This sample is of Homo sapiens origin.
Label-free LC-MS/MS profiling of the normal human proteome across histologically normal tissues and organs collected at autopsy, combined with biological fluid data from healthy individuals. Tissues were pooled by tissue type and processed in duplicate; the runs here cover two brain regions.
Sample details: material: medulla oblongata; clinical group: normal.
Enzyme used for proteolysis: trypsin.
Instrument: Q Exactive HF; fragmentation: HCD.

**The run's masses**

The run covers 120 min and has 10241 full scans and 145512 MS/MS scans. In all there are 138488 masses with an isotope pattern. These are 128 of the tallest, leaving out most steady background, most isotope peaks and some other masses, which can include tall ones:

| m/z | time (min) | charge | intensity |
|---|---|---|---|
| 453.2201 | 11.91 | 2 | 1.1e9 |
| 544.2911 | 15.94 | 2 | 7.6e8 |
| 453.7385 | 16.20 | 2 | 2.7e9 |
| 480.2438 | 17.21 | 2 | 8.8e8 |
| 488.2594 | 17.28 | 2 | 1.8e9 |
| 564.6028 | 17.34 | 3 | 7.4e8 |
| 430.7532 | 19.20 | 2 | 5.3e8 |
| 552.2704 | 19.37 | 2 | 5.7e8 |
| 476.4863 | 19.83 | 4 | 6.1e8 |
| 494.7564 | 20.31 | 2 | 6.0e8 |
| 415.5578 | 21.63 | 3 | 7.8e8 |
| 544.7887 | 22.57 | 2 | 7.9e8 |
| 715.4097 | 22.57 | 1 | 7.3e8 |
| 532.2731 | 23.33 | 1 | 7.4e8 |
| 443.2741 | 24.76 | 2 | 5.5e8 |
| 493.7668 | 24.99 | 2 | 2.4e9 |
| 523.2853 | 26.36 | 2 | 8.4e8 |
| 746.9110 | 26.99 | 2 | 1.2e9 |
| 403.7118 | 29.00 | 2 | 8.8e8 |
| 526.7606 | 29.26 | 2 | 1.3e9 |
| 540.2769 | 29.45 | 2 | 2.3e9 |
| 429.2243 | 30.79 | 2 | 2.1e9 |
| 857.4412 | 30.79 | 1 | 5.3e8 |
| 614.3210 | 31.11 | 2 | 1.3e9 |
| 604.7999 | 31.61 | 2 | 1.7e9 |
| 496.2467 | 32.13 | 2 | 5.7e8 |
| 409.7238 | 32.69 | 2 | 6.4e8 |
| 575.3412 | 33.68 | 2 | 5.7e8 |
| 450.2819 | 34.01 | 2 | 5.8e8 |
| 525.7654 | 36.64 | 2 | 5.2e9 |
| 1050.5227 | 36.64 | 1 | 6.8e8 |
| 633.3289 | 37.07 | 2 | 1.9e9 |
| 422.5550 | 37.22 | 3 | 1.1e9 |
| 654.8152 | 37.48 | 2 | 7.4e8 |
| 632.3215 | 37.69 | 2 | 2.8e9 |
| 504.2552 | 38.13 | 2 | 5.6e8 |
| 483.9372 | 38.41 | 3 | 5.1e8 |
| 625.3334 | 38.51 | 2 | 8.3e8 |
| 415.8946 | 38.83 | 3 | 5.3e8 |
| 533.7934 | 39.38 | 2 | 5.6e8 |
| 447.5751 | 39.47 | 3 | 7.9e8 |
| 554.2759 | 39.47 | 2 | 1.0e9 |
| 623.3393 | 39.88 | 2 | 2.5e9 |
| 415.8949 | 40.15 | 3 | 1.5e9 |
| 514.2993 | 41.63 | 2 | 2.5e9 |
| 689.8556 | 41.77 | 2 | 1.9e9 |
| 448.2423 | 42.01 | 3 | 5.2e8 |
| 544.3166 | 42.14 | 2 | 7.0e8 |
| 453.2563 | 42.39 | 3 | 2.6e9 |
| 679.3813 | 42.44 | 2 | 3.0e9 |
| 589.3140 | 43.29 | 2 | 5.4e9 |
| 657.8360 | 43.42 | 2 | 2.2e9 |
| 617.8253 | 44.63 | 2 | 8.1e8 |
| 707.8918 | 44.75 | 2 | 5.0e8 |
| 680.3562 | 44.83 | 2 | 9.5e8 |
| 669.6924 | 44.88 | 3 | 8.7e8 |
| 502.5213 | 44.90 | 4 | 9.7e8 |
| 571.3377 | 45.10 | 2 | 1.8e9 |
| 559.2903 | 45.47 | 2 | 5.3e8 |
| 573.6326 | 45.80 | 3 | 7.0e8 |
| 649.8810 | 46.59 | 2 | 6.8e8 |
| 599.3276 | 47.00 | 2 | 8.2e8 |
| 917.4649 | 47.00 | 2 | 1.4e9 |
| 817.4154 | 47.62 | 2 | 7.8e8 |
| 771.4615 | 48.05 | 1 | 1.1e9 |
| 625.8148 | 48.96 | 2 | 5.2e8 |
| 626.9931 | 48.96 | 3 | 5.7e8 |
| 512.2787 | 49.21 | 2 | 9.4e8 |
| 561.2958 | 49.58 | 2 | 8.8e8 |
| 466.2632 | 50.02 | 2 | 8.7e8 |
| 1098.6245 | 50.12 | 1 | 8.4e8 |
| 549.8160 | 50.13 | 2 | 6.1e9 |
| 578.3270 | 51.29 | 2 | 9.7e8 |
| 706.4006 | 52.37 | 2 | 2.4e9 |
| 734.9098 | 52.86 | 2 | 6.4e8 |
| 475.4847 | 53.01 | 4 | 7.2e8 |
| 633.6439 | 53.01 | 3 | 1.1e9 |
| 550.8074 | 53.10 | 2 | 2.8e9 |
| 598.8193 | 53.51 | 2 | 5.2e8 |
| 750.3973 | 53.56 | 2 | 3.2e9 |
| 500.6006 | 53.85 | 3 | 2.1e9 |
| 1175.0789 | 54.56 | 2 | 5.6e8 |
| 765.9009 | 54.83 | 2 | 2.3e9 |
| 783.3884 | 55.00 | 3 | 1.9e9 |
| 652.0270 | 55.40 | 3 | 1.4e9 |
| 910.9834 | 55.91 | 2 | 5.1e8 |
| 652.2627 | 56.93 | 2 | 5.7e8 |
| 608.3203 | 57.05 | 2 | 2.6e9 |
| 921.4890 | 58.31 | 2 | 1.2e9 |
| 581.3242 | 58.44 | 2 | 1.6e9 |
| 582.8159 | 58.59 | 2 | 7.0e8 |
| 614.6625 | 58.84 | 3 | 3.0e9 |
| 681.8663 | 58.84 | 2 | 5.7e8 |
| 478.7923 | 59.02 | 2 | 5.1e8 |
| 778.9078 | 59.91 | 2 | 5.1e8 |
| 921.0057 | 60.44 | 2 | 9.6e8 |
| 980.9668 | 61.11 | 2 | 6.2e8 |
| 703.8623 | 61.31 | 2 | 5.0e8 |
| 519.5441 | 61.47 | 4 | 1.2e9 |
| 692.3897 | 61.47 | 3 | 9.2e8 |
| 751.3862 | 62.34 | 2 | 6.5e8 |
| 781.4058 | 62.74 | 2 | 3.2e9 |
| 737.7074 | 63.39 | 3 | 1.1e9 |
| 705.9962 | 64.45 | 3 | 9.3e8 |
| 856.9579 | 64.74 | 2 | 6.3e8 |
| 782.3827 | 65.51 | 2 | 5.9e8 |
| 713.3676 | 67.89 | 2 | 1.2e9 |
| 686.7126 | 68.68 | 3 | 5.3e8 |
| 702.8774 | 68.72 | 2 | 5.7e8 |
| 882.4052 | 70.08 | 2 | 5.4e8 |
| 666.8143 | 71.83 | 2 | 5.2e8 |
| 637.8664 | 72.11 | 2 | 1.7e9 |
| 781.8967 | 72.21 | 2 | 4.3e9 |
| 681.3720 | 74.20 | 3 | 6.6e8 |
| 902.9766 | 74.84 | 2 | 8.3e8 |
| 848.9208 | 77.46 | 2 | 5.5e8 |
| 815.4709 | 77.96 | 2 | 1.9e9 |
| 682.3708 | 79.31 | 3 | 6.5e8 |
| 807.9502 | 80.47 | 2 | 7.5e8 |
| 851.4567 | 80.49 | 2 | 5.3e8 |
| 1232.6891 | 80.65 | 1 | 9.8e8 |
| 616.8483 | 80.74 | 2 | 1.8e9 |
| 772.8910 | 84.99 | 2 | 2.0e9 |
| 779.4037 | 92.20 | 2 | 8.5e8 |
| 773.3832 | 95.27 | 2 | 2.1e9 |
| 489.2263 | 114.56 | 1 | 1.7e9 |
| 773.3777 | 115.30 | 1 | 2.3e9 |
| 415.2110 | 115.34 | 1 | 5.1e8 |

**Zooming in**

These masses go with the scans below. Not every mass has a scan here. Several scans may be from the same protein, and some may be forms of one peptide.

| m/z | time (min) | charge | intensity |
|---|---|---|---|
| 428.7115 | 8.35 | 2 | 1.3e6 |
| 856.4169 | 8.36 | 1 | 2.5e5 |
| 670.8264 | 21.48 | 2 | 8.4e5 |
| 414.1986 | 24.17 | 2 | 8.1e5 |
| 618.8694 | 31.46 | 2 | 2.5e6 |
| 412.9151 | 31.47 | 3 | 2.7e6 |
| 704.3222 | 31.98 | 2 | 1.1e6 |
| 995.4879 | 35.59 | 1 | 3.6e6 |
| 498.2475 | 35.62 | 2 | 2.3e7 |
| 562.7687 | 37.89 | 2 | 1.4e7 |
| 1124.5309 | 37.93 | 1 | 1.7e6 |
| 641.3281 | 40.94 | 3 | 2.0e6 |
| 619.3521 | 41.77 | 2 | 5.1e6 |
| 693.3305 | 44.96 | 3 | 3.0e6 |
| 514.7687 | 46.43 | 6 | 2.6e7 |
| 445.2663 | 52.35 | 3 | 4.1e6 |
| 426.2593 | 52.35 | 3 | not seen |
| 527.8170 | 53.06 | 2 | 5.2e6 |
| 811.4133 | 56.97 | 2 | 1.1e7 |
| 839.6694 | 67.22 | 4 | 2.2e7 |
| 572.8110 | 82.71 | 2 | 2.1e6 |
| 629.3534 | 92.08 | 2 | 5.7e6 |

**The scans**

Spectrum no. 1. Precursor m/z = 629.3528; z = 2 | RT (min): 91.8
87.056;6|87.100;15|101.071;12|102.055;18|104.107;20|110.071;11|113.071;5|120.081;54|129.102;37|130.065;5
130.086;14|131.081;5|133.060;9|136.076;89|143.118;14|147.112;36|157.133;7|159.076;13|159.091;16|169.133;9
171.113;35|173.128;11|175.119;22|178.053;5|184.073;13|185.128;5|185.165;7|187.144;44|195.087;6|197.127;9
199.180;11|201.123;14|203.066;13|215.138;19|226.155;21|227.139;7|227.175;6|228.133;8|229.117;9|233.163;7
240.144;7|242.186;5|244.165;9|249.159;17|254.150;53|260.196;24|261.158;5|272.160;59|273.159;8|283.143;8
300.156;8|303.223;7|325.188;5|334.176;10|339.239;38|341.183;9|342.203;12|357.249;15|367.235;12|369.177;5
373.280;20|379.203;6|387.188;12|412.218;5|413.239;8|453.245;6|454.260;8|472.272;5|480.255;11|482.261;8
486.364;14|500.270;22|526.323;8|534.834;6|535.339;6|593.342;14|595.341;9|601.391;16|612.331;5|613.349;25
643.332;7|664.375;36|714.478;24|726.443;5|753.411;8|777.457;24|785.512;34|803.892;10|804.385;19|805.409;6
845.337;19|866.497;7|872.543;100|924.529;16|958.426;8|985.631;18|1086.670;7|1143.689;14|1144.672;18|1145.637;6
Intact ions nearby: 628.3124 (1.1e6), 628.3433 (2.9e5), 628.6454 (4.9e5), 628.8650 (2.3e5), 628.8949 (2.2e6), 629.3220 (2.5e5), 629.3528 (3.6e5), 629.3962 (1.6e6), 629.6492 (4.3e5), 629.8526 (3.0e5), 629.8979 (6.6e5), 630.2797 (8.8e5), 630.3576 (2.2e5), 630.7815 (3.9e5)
Likeliest peptide: LGYFLALTGFR
Match confidence: confident
Source protein: 3-hydroxyisobutyryl-CoA hydrolase, mitochondrial (HIBCH, Q6NVY1)
Peak identities: [(136.08, "Imm-Y"), (120.08, "Imm-F"), (664.38, "y6"), (171.11, "b2"), (777.46, "y7"), (175.12, "y1"), (924.53, "y8"), (593.34, "y5"), (143.12, "a2"), (480.26, "y4"), (334.18, "b3"), (454.26, "y8-NH3²⁺")]
Probable second peptide in the scan: LGTLSALDILIK/2 at m/z 628.89, with y1 147.11, y2 260.20, b3 272.16, y3 373.28, b5 472.27, y4 486.36, y5 601.39, y6 714.48, y7 785.51, y8 872.54, y9 985.63, y10 1086.67, y11 1143.69

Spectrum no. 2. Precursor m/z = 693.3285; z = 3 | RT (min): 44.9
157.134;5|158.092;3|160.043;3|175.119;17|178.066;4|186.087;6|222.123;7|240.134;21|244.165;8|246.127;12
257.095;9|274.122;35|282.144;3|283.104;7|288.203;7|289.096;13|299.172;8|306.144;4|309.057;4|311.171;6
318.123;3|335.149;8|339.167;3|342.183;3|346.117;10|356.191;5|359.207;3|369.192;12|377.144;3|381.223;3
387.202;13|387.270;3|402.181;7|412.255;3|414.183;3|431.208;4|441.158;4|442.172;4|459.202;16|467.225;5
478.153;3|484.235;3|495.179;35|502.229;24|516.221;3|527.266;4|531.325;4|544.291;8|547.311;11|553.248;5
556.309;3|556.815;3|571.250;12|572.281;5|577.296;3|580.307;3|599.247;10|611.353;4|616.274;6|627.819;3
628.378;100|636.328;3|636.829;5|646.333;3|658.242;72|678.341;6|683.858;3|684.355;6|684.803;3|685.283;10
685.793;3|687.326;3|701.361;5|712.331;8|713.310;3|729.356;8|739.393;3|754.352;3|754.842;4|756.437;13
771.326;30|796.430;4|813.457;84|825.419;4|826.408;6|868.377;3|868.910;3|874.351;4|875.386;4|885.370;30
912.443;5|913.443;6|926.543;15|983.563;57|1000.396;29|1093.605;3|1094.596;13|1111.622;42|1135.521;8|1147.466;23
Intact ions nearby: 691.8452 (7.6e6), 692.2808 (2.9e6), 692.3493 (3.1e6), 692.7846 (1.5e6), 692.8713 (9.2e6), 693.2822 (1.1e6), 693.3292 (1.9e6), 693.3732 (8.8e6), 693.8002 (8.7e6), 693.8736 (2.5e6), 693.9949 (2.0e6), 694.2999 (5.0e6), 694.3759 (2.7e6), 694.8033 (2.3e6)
Likeliest peptide: QDVDLC(cam)LVSSC(cam)EYKHPK
Match confidence: tentative
Source protein: Microtubule-associated protein 1B (MAP1B, P46821), if the peptide is right
Peak identities: [(1135.52, "y9"), (244.17, "y2"), (441.16, "b4-NH3"), (754.35, "y12²⁺"), (381.22, "y3"), (687.33, "p-H2O³⁺")]

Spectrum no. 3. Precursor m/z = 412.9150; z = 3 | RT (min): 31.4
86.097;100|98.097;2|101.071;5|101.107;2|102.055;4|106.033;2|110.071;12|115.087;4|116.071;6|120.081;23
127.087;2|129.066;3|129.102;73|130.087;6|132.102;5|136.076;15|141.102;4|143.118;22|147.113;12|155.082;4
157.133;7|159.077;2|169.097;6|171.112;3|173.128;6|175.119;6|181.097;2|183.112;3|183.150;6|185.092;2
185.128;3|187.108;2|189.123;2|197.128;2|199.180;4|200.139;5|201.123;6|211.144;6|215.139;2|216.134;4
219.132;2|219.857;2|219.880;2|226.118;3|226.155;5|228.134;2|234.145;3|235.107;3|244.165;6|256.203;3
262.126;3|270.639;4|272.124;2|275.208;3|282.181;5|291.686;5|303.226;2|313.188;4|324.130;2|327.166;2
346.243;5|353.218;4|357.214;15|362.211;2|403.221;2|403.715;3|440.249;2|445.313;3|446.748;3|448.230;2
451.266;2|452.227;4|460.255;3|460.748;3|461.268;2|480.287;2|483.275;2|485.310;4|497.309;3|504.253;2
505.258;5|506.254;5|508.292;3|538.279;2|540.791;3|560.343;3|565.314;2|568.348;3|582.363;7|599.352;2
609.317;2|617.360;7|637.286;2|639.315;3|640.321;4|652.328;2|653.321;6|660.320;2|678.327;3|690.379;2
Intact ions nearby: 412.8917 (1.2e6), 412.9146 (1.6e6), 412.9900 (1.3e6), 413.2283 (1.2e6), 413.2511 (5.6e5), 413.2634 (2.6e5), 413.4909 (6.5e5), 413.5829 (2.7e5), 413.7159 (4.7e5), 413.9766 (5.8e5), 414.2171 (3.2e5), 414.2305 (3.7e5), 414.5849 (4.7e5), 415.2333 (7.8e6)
Likeliest peptide: SKPLAASPKPAGL
Match confidence: fairly confident
Source protein: Microtubule-associated protein 1B (MAP1B, P46821)
Peak identities: [(86.10, "Imm-L/I"), (357.21, "y4"), (582.36, "y6"), (132.10, "y1"), (282.18, "PLA internal"), (291.69, "y6²⁺"), (353.22, "PLAA internal"), (216.13, "b2"), (485.31, "y5"), (313.19, "b3"), (171.11, "y2-H2O"), (497.31, "b5"), (226.12, "PAG internal"), (568.35, "b6"), (451.27, "PKPAG internal"), (189.12, "y2"), (440.25, "PLAAS internal"), (480.29, "b5-NH3"), (327.17, "AASP internal"), (101.11, "Imm-K")]

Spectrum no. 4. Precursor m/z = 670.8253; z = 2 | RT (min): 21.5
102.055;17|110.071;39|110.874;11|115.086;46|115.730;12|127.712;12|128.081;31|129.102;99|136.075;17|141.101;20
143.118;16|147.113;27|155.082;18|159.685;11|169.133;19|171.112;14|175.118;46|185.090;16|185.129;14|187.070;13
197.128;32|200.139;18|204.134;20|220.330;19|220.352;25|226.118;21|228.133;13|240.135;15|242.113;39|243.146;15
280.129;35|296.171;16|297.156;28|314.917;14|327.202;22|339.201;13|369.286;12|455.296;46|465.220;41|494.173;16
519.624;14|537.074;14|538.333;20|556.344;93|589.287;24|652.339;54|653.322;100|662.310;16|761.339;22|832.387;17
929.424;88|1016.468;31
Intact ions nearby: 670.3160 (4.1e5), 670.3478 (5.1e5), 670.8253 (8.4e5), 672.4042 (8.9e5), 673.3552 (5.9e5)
Likeliest peptide: GLGPSPAGDGPSGSGK
Match confidence: confident
Source protein: Bcl2-associated agonist of cell death (BAD, Q92934)
Peak identities: [(129.10, "y1-H2O"), (929.42, "y11"), (465.22, "y11²⁺"), (242.11, "GPS internal"), (1016.47, "y12"), (147.11, "y1"), (589.29, "y7"), (761.34, "y9"), (226.12, "PAG internal"), (204.13, "y2"), (200.14, "a3"), (832.39, "y10"), (143.12, "a2"), (662.31, "p-NH3²⁺"), (171.11, "b2"), (228.13, "b3")]

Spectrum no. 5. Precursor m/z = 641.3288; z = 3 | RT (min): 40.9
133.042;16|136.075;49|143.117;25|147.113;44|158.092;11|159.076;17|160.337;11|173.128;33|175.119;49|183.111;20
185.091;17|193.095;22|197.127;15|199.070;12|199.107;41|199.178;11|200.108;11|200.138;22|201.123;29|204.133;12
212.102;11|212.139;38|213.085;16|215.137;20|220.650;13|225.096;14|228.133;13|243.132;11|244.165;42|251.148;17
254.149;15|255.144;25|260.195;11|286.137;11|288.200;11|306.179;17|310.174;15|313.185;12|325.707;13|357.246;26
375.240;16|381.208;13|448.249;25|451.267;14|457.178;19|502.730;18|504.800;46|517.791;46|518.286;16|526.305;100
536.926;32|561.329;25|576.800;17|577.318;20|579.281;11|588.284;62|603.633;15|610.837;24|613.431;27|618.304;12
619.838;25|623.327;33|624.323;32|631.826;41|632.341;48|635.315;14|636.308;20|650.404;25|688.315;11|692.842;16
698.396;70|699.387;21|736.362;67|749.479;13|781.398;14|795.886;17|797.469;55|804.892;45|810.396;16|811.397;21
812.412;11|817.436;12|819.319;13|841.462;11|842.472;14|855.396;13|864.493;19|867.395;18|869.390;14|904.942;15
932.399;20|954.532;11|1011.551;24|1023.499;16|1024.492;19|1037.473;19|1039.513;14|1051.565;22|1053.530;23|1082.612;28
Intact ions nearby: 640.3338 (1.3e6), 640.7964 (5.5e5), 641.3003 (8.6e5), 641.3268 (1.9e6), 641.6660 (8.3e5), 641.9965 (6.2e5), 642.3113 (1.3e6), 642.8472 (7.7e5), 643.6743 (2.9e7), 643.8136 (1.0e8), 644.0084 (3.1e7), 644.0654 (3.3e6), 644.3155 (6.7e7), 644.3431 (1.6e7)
Likeliest peptide: LSLHSLC(cam)SC(cam)DVHRPLK
Match confidence: confident
Source protein: Copine-6 (CPNE6, O95741)
Peak identities: [(736.36, "y12²⁺"), (804.89, "y13²⁺"), (147.11, "y1"), (173.13, "a2"), (536.93, "y13³⁺"), (201.12, "b2"), (357.25, "y3"), (650.40, "y5"), (636.31, "y10²⁺"), (183.11, "b2-H2O"), (864.49, "y7"), (795.89, "y13-H2O²⁺"), (692.84, "y11²⁺"), (133.04, "Imm-C(cam)"), (375.24, "y6²⁺"), (904.94, "y15²⁺"), (603.63, "y15³⁺"), (635.32, "p-H2O³⁺"), (451.27, "b4"), (325.71, "y5²⁺"), (749.48, "y6"), (260.20, "y2")]

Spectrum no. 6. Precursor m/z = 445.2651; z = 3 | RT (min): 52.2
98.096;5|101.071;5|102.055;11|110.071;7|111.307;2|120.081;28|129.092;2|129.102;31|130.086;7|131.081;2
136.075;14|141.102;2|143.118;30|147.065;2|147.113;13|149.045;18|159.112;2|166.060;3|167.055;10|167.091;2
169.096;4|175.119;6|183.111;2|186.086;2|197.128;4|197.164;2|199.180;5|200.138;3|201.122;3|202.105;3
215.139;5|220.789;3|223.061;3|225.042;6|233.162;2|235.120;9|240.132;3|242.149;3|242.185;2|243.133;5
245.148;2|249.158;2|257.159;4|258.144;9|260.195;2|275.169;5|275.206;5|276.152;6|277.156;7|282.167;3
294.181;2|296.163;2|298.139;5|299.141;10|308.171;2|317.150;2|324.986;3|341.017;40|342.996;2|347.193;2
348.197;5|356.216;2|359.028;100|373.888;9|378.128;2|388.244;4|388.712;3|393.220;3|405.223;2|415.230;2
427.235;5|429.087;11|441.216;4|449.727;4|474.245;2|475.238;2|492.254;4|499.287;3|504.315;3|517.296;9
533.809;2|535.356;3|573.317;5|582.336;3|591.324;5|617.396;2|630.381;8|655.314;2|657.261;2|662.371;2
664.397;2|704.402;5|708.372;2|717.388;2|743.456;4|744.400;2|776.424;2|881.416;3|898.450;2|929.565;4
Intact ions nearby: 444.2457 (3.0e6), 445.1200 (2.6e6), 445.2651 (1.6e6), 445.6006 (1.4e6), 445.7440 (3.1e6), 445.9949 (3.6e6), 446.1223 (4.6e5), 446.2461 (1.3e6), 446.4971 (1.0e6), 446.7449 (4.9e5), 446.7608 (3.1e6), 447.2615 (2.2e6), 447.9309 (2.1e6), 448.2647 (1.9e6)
Likeliest peptide: (cam)-LPHSVLLEIQK
Match confidence: fairly confident
Source protein: Phosphoserine aminotransferase (PSAT1, Q9Y617)
Peak identities: [(129.10, "y1-H2O"), (143.12, "a1"), (147.11, "y1"), (102.06, "Imm-E"), (258.14, "y2-NH3"), (517.30, "y4"), (630.38, "y5"), (130.09, "y1-NH3"), (110.07, "Imm-H"), (591.32, "b5"), (101.07, "Imm-Q"), (275.17, "y2"), (704.40, "b6"), (573.32, "b5-H2O"), (929.57, "y8"), (492.25, "b4"), (257.16, "y2-H2O"), (743.46, "y6"), (582.34, "y10²⁺"), (499.29, "y4-H2O"), (356.22, "LLE internal"), (405.22, "b3"), (474.25, "b4-H2O"), (296.16, "b5²⁺"), (533.81, "y9²⁺")]

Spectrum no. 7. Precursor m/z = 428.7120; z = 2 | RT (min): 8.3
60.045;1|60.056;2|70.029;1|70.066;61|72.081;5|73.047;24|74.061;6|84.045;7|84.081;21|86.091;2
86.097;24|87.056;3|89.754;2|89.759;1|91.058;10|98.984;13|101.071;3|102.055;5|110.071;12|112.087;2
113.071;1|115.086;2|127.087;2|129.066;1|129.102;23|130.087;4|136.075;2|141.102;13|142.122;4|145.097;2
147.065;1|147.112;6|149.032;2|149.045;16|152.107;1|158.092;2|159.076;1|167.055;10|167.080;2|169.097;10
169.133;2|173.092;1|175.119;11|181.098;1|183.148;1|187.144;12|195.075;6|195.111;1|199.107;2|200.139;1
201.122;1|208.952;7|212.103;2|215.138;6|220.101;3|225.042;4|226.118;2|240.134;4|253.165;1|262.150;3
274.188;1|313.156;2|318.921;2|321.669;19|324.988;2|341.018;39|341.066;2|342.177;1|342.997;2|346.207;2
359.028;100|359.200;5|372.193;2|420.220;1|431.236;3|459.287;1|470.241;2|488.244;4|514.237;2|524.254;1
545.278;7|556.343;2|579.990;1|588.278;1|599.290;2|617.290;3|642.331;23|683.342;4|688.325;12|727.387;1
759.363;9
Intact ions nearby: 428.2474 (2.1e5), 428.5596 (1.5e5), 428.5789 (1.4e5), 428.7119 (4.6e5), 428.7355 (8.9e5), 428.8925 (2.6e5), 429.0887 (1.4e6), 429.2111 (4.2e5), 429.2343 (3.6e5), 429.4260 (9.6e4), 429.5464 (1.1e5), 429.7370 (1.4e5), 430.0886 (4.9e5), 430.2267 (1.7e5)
Likeliest peptide: PAAEEPSR
Match confidence: fairly confident
Source protein: Microtubule-associated protein 1B (MAP1B, P46821)
Peak identities: [(70.07, "Imm-P"), (141.10, "a2"), (688.33, "y6"), (175.12, "y1"), (169.10, "b2"), (759.36, "y7"), (84.05, "Imm-E-H2O"), (102.06, "Imm-E"), (359.20, "y3"), (488.24, "y4"), (240.13, "b3"), (262.15, "y2"), (617.29, "y5"), (112.09, "Imm-R-NH3"), (158.09, "y1-NH3"), (342.18, "y3-NH3"), (60.05, "Imm-S")]

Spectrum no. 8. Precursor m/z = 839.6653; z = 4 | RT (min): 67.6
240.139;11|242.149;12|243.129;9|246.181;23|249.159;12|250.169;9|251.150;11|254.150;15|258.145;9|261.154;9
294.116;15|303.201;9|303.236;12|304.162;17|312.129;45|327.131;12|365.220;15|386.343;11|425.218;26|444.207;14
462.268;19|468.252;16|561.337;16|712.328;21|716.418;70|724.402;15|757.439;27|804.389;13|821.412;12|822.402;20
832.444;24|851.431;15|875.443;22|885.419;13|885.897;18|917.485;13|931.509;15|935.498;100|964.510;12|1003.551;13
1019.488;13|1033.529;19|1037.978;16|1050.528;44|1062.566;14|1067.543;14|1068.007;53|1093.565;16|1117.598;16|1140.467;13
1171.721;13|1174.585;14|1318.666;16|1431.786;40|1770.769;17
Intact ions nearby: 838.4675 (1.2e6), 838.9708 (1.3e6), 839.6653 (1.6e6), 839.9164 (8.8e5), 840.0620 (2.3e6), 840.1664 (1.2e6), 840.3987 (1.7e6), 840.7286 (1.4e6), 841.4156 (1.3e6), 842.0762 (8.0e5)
Likeliest peptide: SSHLPTEVIEKPPAVPVSFEFSDAKDEN(deam)ER
Match confidence: leaning
Source protein: Microtubule-associated protein 1B (MAP1B, P46821), if the peptide is right
Peak identities: [(1068.01, "y19²⁺"), (312.13, "b3"), (425.22, "b4"), (712.33, "y19³⁺"), (885.90, "y15²⁺"), (1770.77, "y15"), (304.16, "y2"), (1093.57, "b10"), (561.34, "PPAVPV internal"), (294.12, "b3-H2O"), (365.22, "PPAV internal"), (851.43, "b8"), (444.21, "AKDE internal"), (1019.49, "y18²⁺"), (964.51, "b9")]

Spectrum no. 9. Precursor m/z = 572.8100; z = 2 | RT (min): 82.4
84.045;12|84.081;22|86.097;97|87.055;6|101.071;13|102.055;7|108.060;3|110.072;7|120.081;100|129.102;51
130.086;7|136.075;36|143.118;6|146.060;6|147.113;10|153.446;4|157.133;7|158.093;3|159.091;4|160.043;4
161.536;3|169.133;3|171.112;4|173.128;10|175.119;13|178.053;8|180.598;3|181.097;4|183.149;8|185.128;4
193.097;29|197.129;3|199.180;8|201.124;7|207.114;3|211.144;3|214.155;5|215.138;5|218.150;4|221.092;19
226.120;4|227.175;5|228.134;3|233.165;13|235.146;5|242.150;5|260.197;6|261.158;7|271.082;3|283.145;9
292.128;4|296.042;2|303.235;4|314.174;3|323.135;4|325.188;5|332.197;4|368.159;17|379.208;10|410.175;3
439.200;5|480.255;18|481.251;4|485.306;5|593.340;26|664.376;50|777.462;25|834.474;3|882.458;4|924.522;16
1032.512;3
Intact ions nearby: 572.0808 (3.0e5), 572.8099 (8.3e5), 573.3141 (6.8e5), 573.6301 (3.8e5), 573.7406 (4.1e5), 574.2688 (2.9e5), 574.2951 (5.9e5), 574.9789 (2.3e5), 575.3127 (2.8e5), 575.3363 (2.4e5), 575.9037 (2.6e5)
Relative to scan 1, this peptide measures about 113.09 Da lighter. The peaks in common include scan 1's y1, y4, y5, y6, y7 and y8. Moved by the same mass: scan 1's b3 to 221.09 (b2 here).
Likeliest peptide: GYFLALTGFR
Match confidence: confident
Source protein: 3-hydroxyisobutyryl-CoA hydrolase, mitochondrial (HIBCH, Q6NVY1)
Peak identities: [(120.08, "Imm-F"), (86.10, "Imm-L/I"), (664.38, "y6"), (136.08, "Imm-Y"), (193.10, "a2"), (593.34, "y5"), (777.46, "y7"), (221.09, "b2"), (480.26, "y4"), (368.16, "b3"), (924.52, "y8"), (175.12, "y1"), (233.17, "FL-CO internal"), (379.21, "y3"), (261.16, "FL internal"), (157.13, "LA-CO internal"), (215.14, "LT internal"), (185.13, "LA internal"), (332.20, "FLA internal"), (158.09, "y1-NH3"), (197.13, "LT-H2O internal")]

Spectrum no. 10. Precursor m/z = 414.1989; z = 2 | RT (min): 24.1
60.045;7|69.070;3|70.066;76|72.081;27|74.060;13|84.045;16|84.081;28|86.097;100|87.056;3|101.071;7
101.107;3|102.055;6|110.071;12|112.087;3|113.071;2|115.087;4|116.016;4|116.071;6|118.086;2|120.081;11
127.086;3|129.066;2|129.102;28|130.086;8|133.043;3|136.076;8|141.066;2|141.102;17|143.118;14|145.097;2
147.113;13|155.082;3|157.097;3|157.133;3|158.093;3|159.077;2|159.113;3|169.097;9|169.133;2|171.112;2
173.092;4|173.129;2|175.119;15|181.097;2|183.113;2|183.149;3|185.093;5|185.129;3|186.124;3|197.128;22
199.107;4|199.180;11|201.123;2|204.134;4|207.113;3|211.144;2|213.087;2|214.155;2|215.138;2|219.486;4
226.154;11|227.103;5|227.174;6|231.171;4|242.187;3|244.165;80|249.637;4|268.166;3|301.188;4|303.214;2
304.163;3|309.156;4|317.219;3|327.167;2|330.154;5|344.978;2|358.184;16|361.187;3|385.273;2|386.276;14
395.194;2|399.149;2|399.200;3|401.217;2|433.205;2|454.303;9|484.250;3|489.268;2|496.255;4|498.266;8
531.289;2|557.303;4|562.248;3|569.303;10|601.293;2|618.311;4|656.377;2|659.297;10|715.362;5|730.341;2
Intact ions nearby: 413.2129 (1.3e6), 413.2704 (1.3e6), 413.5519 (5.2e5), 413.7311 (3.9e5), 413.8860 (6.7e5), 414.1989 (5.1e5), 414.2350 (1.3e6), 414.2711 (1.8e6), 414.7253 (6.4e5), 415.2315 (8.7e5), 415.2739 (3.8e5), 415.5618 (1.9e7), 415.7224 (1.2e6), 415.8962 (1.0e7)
Likeliest peptide: PAPEEER
Match confidence: fairly confident
Source protein: Activator of 90 kDa heat shock protein ATPase homolog 1 (AHSA1, O95433)
Peak identities: [(70.07, "Imm-P"), (141.10, "a2"), (84.05, "Imm-E-H2O"), (175.12, "y1"), (659.30, "y5"), (169.10, "b2"), (102.06, "Imm-E"), (330.15, "y5²⁺"), (158.09, "y1-NH3"), (112.09, "Imm-R-NH3"), (562.25, "y4"), (304.16, "y2"), (730.34, "y6"), (433.21, "y3"), (395.19, "b4")]

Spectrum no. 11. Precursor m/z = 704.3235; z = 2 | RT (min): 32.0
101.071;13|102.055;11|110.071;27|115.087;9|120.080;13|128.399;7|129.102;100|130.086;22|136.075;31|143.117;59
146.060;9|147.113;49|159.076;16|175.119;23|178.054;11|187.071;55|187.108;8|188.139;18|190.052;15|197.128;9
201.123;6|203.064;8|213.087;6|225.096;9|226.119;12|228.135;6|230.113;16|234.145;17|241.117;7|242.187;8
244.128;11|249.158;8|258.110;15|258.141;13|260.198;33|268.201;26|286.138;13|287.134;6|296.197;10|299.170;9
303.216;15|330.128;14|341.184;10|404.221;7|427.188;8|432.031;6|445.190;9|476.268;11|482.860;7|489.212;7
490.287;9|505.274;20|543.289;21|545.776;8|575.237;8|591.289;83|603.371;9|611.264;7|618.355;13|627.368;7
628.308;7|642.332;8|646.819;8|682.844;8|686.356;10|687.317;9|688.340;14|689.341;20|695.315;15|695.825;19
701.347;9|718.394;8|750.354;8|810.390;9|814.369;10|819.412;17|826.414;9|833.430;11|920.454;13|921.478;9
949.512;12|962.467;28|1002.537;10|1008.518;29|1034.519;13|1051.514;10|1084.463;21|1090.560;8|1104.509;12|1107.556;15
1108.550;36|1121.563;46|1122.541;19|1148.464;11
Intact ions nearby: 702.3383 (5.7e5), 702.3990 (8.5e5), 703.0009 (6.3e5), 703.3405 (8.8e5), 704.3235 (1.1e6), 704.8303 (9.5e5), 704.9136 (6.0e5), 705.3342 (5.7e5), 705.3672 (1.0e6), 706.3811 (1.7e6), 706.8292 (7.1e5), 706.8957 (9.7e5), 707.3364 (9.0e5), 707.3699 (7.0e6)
Likeliest peptide: DSDKEDDITELK
Match confidence: confident
Source protein: Rap1 GTPase-GDP dissociation stimulator 1 (RAP1GDS1, P52306)
Peak identities: [(129.10, "y1-H2O"), (147.11, "y1"), (260.20, "y2"), (962.47, "y8"), (130.09, "y1-NH3"), (695.83, "p-NH3²⁺"), (695.32, "p-H2O²⁺"), (102.06, "Imm-E"), (833.43, "y7"), (1148.46, "b10"), (603.37, "y5"), (490.29, "y4"), (718.39, "y6"), (545.78, "y9²⁺"), (1090.56, "y9"), (646.82, "y11²⁺"), (575.24, "b5"), (242.19, "y2-H2O"), (203.06, "b2")]

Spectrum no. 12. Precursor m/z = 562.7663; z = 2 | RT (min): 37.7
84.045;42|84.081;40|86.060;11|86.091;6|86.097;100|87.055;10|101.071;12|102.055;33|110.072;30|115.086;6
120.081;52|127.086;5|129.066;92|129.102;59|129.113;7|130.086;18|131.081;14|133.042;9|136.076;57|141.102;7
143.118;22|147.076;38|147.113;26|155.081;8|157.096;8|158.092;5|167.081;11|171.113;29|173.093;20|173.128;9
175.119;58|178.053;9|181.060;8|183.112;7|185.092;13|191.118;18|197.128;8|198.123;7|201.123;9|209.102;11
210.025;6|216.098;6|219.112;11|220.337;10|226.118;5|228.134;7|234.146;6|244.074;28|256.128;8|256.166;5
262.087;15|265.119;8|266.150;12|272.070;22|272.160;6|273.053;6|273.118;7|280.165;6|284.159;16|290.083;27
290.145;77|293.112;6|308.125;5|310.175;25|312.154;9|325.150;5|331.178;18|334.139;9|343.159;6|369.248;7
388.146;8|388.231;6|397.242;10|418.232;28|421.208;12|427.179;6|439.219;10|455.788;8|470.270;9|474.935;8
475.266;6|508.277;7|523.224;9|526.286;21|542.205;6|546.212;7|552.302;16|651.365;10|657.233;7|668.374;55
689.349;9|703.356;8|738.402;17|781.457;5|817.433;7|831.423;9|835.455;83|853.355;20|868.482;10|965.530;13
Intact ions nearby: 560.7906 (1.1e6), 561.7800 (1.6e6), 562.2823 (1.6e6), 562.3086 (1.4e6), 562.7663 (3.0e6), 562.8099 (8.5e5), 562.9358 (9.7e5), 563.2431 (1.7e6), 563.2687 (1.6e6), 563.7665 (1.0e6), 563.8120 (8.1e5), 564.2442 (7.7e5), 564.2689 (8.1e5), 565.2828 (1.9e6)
Likeliest peptide: EC(cam)PSVLEYK
Match confidence: confident
Source protein: Phosphoserine aminotransferase (PSAT1, Q9Y617)
Peak identities: [(86.10, "Imm-L/I"), (835.46, "y7"), (129.10, "y1-H2O"), (136.08, "Imm-Y"), (84.05, "Imm-E-H2O"), (84.08, "Imm-K-NH3"), (102.06, "a1"), (418.23, "y7²⁺"), (290.08, "b2"), (147.11, "y1"), (310.18, "y2"), (272.07, "b2-H2O"), (526.29, "PSVLE internal"), (130.09, "y1-NH3"), (738.40, "y6"), (552.30, "y4"), (284.16, "PSV internal"), (262.09, "a2"), (266.15, "PSV-H2O internal"), (421.21, "y3-H2O"), (397.24, "PSVL internal"), (439.22, "y3"), (651.37, "y5"), (133.04, "Imm-C(cam)"), (689.35, "PSVLEY internal")]

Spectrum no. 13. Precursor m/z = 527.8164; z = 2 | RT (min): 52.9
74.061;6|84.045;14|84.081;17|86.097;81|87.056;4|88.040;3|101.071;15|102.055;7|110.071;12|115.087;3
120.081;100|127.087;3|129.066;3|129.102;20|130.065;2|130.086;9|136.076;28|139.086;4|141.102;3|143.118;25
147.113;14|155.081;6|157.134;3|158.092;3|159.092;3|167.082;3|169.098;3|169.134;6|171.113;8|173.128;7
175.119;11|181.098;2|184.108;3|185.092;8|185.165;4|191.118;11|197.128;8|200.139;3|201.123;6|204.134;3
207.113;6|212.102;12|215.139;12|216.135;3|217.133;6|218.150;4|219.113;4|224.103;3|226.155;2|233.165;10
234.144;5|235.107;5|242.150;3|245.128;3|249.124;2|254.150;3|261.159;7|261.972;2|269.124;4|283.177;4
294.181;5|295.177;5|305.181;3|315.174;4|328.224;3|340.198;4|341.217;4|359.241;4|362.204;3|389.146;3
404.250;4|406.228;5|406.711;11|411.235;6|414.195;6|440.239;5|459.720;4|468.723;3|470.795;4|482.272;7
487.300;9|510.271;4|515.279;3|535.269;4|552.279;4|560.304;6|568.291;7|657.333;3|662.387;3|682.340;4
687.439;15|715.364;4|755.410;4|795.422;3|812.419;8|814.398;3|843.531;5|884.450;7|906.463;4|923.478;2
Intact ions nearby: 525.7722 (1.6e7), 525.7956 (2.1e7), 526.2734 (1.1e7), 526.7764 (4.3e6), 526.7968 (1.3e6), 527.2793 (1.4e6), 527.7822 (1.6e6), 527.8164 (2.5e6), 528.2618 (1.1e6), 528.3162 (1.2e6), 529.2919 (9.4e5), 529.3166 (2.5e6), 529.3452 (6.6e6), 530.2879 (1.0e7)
Likeliest peptide: (cam)-GPGVGLLGISK
Match confidence: leaning
Source protein: Acyl-coenzyme A thioesterase 1 (ACOT1, Q86TX2) (or a close relative), if the peptide is right
Peak identities: [(86.10, "Imm-L/I"), (129.10, "y1-H2O"), (84.08, "Imm-K-NH3"), (687.44, "y7"), (147.11, "y1"), (212.10, "b2"), (130.09, "y1-NH3"), (843.53, "y9"), (234.14, "y2"), (87.06, "a1"), (404.25, "y4"), (470.80, "y10²⁺"), (341.22, "GLLG internal"), (269.12, "b3"), (216.14, "y2-H2O"), (254.15, "PGV internal"), (184.11, "a2")]

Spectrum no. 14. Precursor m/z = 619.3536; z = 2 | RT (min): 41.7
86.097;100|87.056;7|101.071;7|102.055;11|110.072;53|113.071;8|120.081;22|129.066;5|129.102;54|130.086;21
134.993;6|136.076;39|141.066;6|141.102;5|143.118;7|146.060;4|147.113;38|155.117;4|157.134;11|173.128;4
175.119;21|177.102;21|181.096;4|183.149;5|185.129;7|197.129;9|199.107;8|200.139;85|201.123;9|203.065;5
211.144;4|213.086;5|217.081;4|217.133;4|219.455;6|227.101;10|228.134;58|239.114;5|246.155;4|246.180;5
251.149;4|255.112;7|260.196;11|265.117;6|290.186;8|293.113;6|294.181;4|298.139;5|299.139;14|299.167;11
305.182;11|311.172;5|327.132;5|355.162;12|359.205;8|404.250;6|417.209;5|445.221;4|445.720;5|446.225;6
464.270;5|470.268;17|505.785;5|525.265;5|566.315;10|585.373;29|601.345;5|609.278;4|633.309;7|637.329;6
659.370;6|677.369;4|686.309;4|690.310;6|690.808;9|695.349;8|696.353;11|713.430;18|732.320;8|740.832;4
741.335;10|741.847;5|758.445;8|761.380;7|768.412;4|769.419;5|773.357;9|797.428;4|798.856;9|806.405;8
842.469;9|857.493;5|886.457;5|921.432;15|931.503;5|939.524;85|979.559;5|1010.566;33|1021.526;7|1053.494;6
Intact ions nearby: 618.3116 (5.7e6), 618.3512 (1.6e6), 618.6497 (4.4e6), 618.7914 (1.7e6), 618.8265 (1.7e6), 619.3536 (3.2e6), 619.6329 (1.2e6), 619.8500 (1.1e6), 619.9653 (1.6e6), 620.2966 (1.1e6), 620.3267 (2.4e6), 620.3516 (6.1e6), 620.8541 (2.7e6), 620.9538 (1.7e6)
Likeliest peptide: (cam)-GLAPEQPVTLR
Match confidence: doubtful
Source protein: Acyl-coenzyme A thioesterase 1 (ACOT1, Q86TX2) (or a close relative), if the peptide is right
Peak identities: [(86.10, "Imm-L/I"), (939.52, "y8"), (200.14, "a2"), (228.13, "b2"), (1010.57, "y9"), (585.37, "y5"), (175.12, "y1"), (713.43, "y6"), (470.27, "y8²⁺"), (355.16, "PEQ internal"), (102.06, "Imm-E"), (299.17, "b3"), (842.47, "y7"), (101.07, "Imm-Q"), (87.06, "a1"), (505.79, "y9²⁺"), (298.14, "APE internal"), (525.27, "b5")]

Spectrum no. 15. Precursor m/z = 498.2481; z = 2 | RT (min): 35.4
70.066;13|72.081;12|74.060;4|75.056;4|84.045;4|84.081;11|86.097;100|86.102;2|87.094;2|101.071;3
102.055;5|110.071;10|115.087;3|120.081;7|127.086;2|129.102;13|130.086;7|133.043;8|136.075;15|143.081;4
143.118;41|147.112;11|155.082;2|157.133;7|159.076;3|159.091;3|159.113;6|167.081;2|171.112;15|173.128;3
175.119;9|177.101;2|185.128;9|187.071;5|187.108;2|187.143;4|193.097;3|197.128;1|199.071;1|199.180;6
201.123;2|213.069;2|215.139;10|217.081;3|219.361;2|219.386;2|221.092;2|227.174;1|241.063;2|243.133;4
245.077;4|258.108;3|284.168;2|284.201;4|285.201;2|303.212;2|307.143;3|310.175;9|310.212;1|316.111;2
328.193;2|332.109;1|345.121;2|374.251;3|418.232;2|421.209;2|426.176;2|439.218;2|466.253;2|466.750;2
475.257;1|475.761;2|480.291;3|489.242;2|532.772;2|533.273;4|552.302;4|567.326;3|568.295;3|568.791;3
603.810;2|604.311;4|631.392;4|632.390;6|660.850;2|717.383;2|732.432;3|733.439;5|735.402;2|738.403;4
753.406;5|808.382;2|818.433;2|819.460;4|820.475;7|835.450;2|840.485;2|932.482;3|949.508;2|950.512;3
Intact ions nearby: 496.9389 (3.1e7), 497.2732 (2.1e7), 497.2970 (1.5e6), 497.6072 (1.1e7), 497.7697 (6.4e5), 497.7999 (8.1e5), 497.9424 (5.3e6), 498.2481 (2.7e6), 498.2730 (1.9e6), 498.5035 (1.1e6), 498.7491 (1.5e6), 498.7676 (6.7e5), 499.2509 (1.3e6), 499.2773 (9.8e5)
Compared with scan 12, the neutral mass is about 129.04 Da lighter. The peaks in common include scan 12's y1, y2, y3, y4, y6, y7 and y7²⁺.
Likeliest peptide: C(cam)PSVLEYK
Match confidence: fairly confident
Source protein: Phosphoserine aminotransferase (PSAT1, Q9Y617)
Peak identities: [(86.10, "Imm-L/I"), (136.08, "Imm-Y"), (70.07, "Imm-P"), (129.10, "y1-H2O"), (72.08, "Imm-V"), (84.08, "Imm-K-NH3"), (147.11, "y1"), (310.18, "y2"), (133.04, "a1"), (130.09, "y1-NH3"), (102.06, "Imm-E"), (738.40, "y6"), (84.05, "Imm-E-H2O"), (552.30, "y4"), (818.43, "y7-NH3"), (835.45, "y7"), (418.23, "y7²⁺"), (345.12, "b3"), (489.24, "p-H2O²⁺"), (439.22, "y3"), (426.18, "b4-H2O"), (421.21, "y3-H2O")]

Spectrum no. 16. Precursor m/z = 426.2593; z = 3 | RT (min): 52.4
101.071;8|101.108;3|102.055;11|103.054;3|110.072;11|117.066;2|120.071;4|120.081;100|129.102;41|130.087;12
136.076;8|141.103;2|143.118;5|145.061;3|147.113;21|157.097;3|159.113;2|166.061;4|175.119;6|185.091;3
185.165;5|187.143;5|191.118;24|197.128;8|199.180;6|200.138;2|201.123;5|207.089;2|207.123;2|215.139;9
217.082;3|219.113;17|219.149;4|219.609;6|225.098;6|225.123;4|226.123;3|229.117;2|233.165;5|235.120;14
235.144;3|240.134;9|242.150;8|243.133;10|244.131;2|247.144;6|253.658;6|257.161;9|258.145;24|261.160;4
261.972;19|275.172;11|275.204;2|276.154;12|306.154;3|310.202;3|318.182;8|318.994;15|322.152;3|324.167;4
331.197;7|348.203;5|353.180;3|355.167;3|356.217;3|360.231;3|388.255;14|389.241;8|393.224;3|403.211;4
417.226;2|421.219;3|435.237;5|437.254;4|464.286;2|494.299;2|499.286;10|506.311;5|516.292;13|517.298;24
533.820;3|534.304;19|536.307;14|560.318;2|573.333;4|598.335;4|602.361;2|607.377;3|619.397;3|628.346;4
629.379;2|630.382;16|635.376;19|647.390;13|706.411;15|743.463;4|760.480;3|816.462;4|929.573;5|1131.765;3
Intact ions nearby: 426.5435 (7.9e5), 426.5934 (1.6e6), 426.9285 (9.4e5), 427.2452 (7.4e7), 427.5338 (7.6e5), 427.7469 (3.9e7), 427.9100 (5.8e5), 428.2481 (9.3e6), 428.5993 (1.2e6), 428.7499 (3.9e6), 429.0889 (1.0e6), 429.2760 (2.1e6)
Compared with scan 6, this peptide measures about 57.02 Da lighter. Recurring here: that scan's y1, y2, y4, y5, y6, y8 and y9²⁺. Moved by the same mass: that scan's b3 to 348.20, b4 to 435.24, b5 to 534.30, b6 to 647.39.
Likeliest peptide: LPHSVLLEIQK
Match confidence: confident
Source protein: Phosphoserine aminotransferase (PSAT1, Q9Y617)
Peak identities: [(129.10, "y1-H2O"), (517.30, "y4"), (258.15, "y2-NH3"), (147.11, "y1"), (534.30, "b5"), (630.38, "y5"), (388.26, "y3"), (647.39, "b6"), (516.29, "b5-H2O"), (130.09, "y1-NH3"), (102.06, "Imm-E"), (110.07, "Imm-H"), (275.17, "y2"), (499.29, "y4-H2O"), (257.16, "y2-H2O"), (101.07, "Imm-Q"), (506.31, "a5"), (435.24, "b4"), (348.20, "b3"), (929.57, "y8"), (743.46, "y6"), (573.33, "y10-H2O²⁺"), (437.25, "HSVL internal"), (324.17, "HSV internal"), (306.15, "HSV-H2O internal"), (421.22, "PHSV internal"), (322.15, "PHS internal"), (619.40, "a6"), (760.48, "b7"), (533.82, "y9²⁺"), (356.22, "y9³⁺"), (101.11, "Imm-K"), (629.38, "b6-H2O"), (417.23, "b4-H2O")]
Probable second peptide in the scan: FAVFIEK/2 at m/z 427.24, with b2 219.11, y2 276.15, b3 318.18, y3 389.24, y4 536.31, y5 635.38, y6 706.41

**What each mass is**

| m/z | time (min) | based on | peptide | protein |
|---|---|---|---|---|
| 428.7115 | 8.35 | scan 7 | PAAEEPSR | MAP1B |
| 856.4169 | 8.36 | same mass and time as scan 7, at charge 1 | PAAEEPSR | MAP1B |
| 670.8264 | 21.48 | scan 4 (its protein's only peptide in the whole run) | GLGPSPAGDGPSGSGK | BAD (rests on one peptide) |
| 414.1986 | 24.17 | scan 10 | PAPEEER | AHSA1 |
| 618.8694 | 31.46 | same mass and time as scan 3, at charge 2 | SKPLAASPKPAGL | MAP1B |
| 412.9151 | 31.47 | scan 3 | SKPLAASPKPAGL | MAP1B |
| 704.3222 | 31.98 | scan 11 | DSDKEDDITELK | RAP1GDS1 |
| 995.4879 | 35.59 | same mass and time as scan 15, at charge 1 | C(cam)PSVLEYK | PSAT1 |
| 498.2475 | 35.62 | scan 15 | C(cam)PSVLEYK | PSAT1 |
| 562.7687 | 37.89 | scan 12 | EC(cam)PSVLEYK | PSAT1 |
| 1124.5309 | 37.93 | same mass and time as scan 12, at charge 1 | EC(cam)PSVLEYK | PSAT1 |
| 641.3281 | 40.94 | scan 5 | LSLHSLC(cam)SC(cam)DVHRPLK | CPNE6 |
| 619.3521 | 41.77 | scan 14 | (cam)-GLAPEQPVTLR (only a guess) | ACOT1 (or a close relative), if the peptide is right |
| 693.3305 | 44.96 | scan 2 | QDVDLC(cam)LVSSC(cam)EYKHPK (uncertain) | MAP1B, if the peptide is right |
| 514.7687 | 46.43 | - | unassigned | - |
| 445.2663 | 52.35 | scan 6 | (cam)-LPHSVLLEIQK | PSAT1 |
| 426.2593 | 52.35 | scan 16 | LPHSVLLEIQK | PSAT1 |
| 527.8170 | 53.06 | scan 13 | (cam)-GPGVGLLGISK (uncertain) | ACOT1 (or a close relative), if the peptide is right |
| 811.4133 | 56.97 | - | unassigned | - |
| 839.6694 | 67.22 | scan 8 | SSHLPTEVIEKPPAVPVSFEFSDAKDEN(deam)ER (uncertain) | MAP1B, if the peptide is right |
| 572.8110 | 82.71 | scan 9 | GYFLALTGFR | HIBCH |
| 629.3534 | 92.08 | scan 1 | LGYFLALTGFR | HIBCH |

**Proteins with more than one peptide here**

- Scans 1 and 9: 2 peptides of 3-hydroxyisobutyryl-CoA hydrolase, mitochondrial (HIBCH, Q6NVY1). These scans cover residues 191-201 of its 386 residues.
- Scans 3 and 7: 2 peptides of Microtubule-associated protein 1B (MAP1B, P46821). These scans cover residues 2265-2277 and 2392-2399 of its 2468 residues. Scans 2 and 8 may belong here too.
- Scans 6, 12, 15 and 16: 3 peptides of Phosphoserine aminotransferase (PSAT1, Q9Y617). These scans cover residues 17-27 and 223-231 of its 370 residues.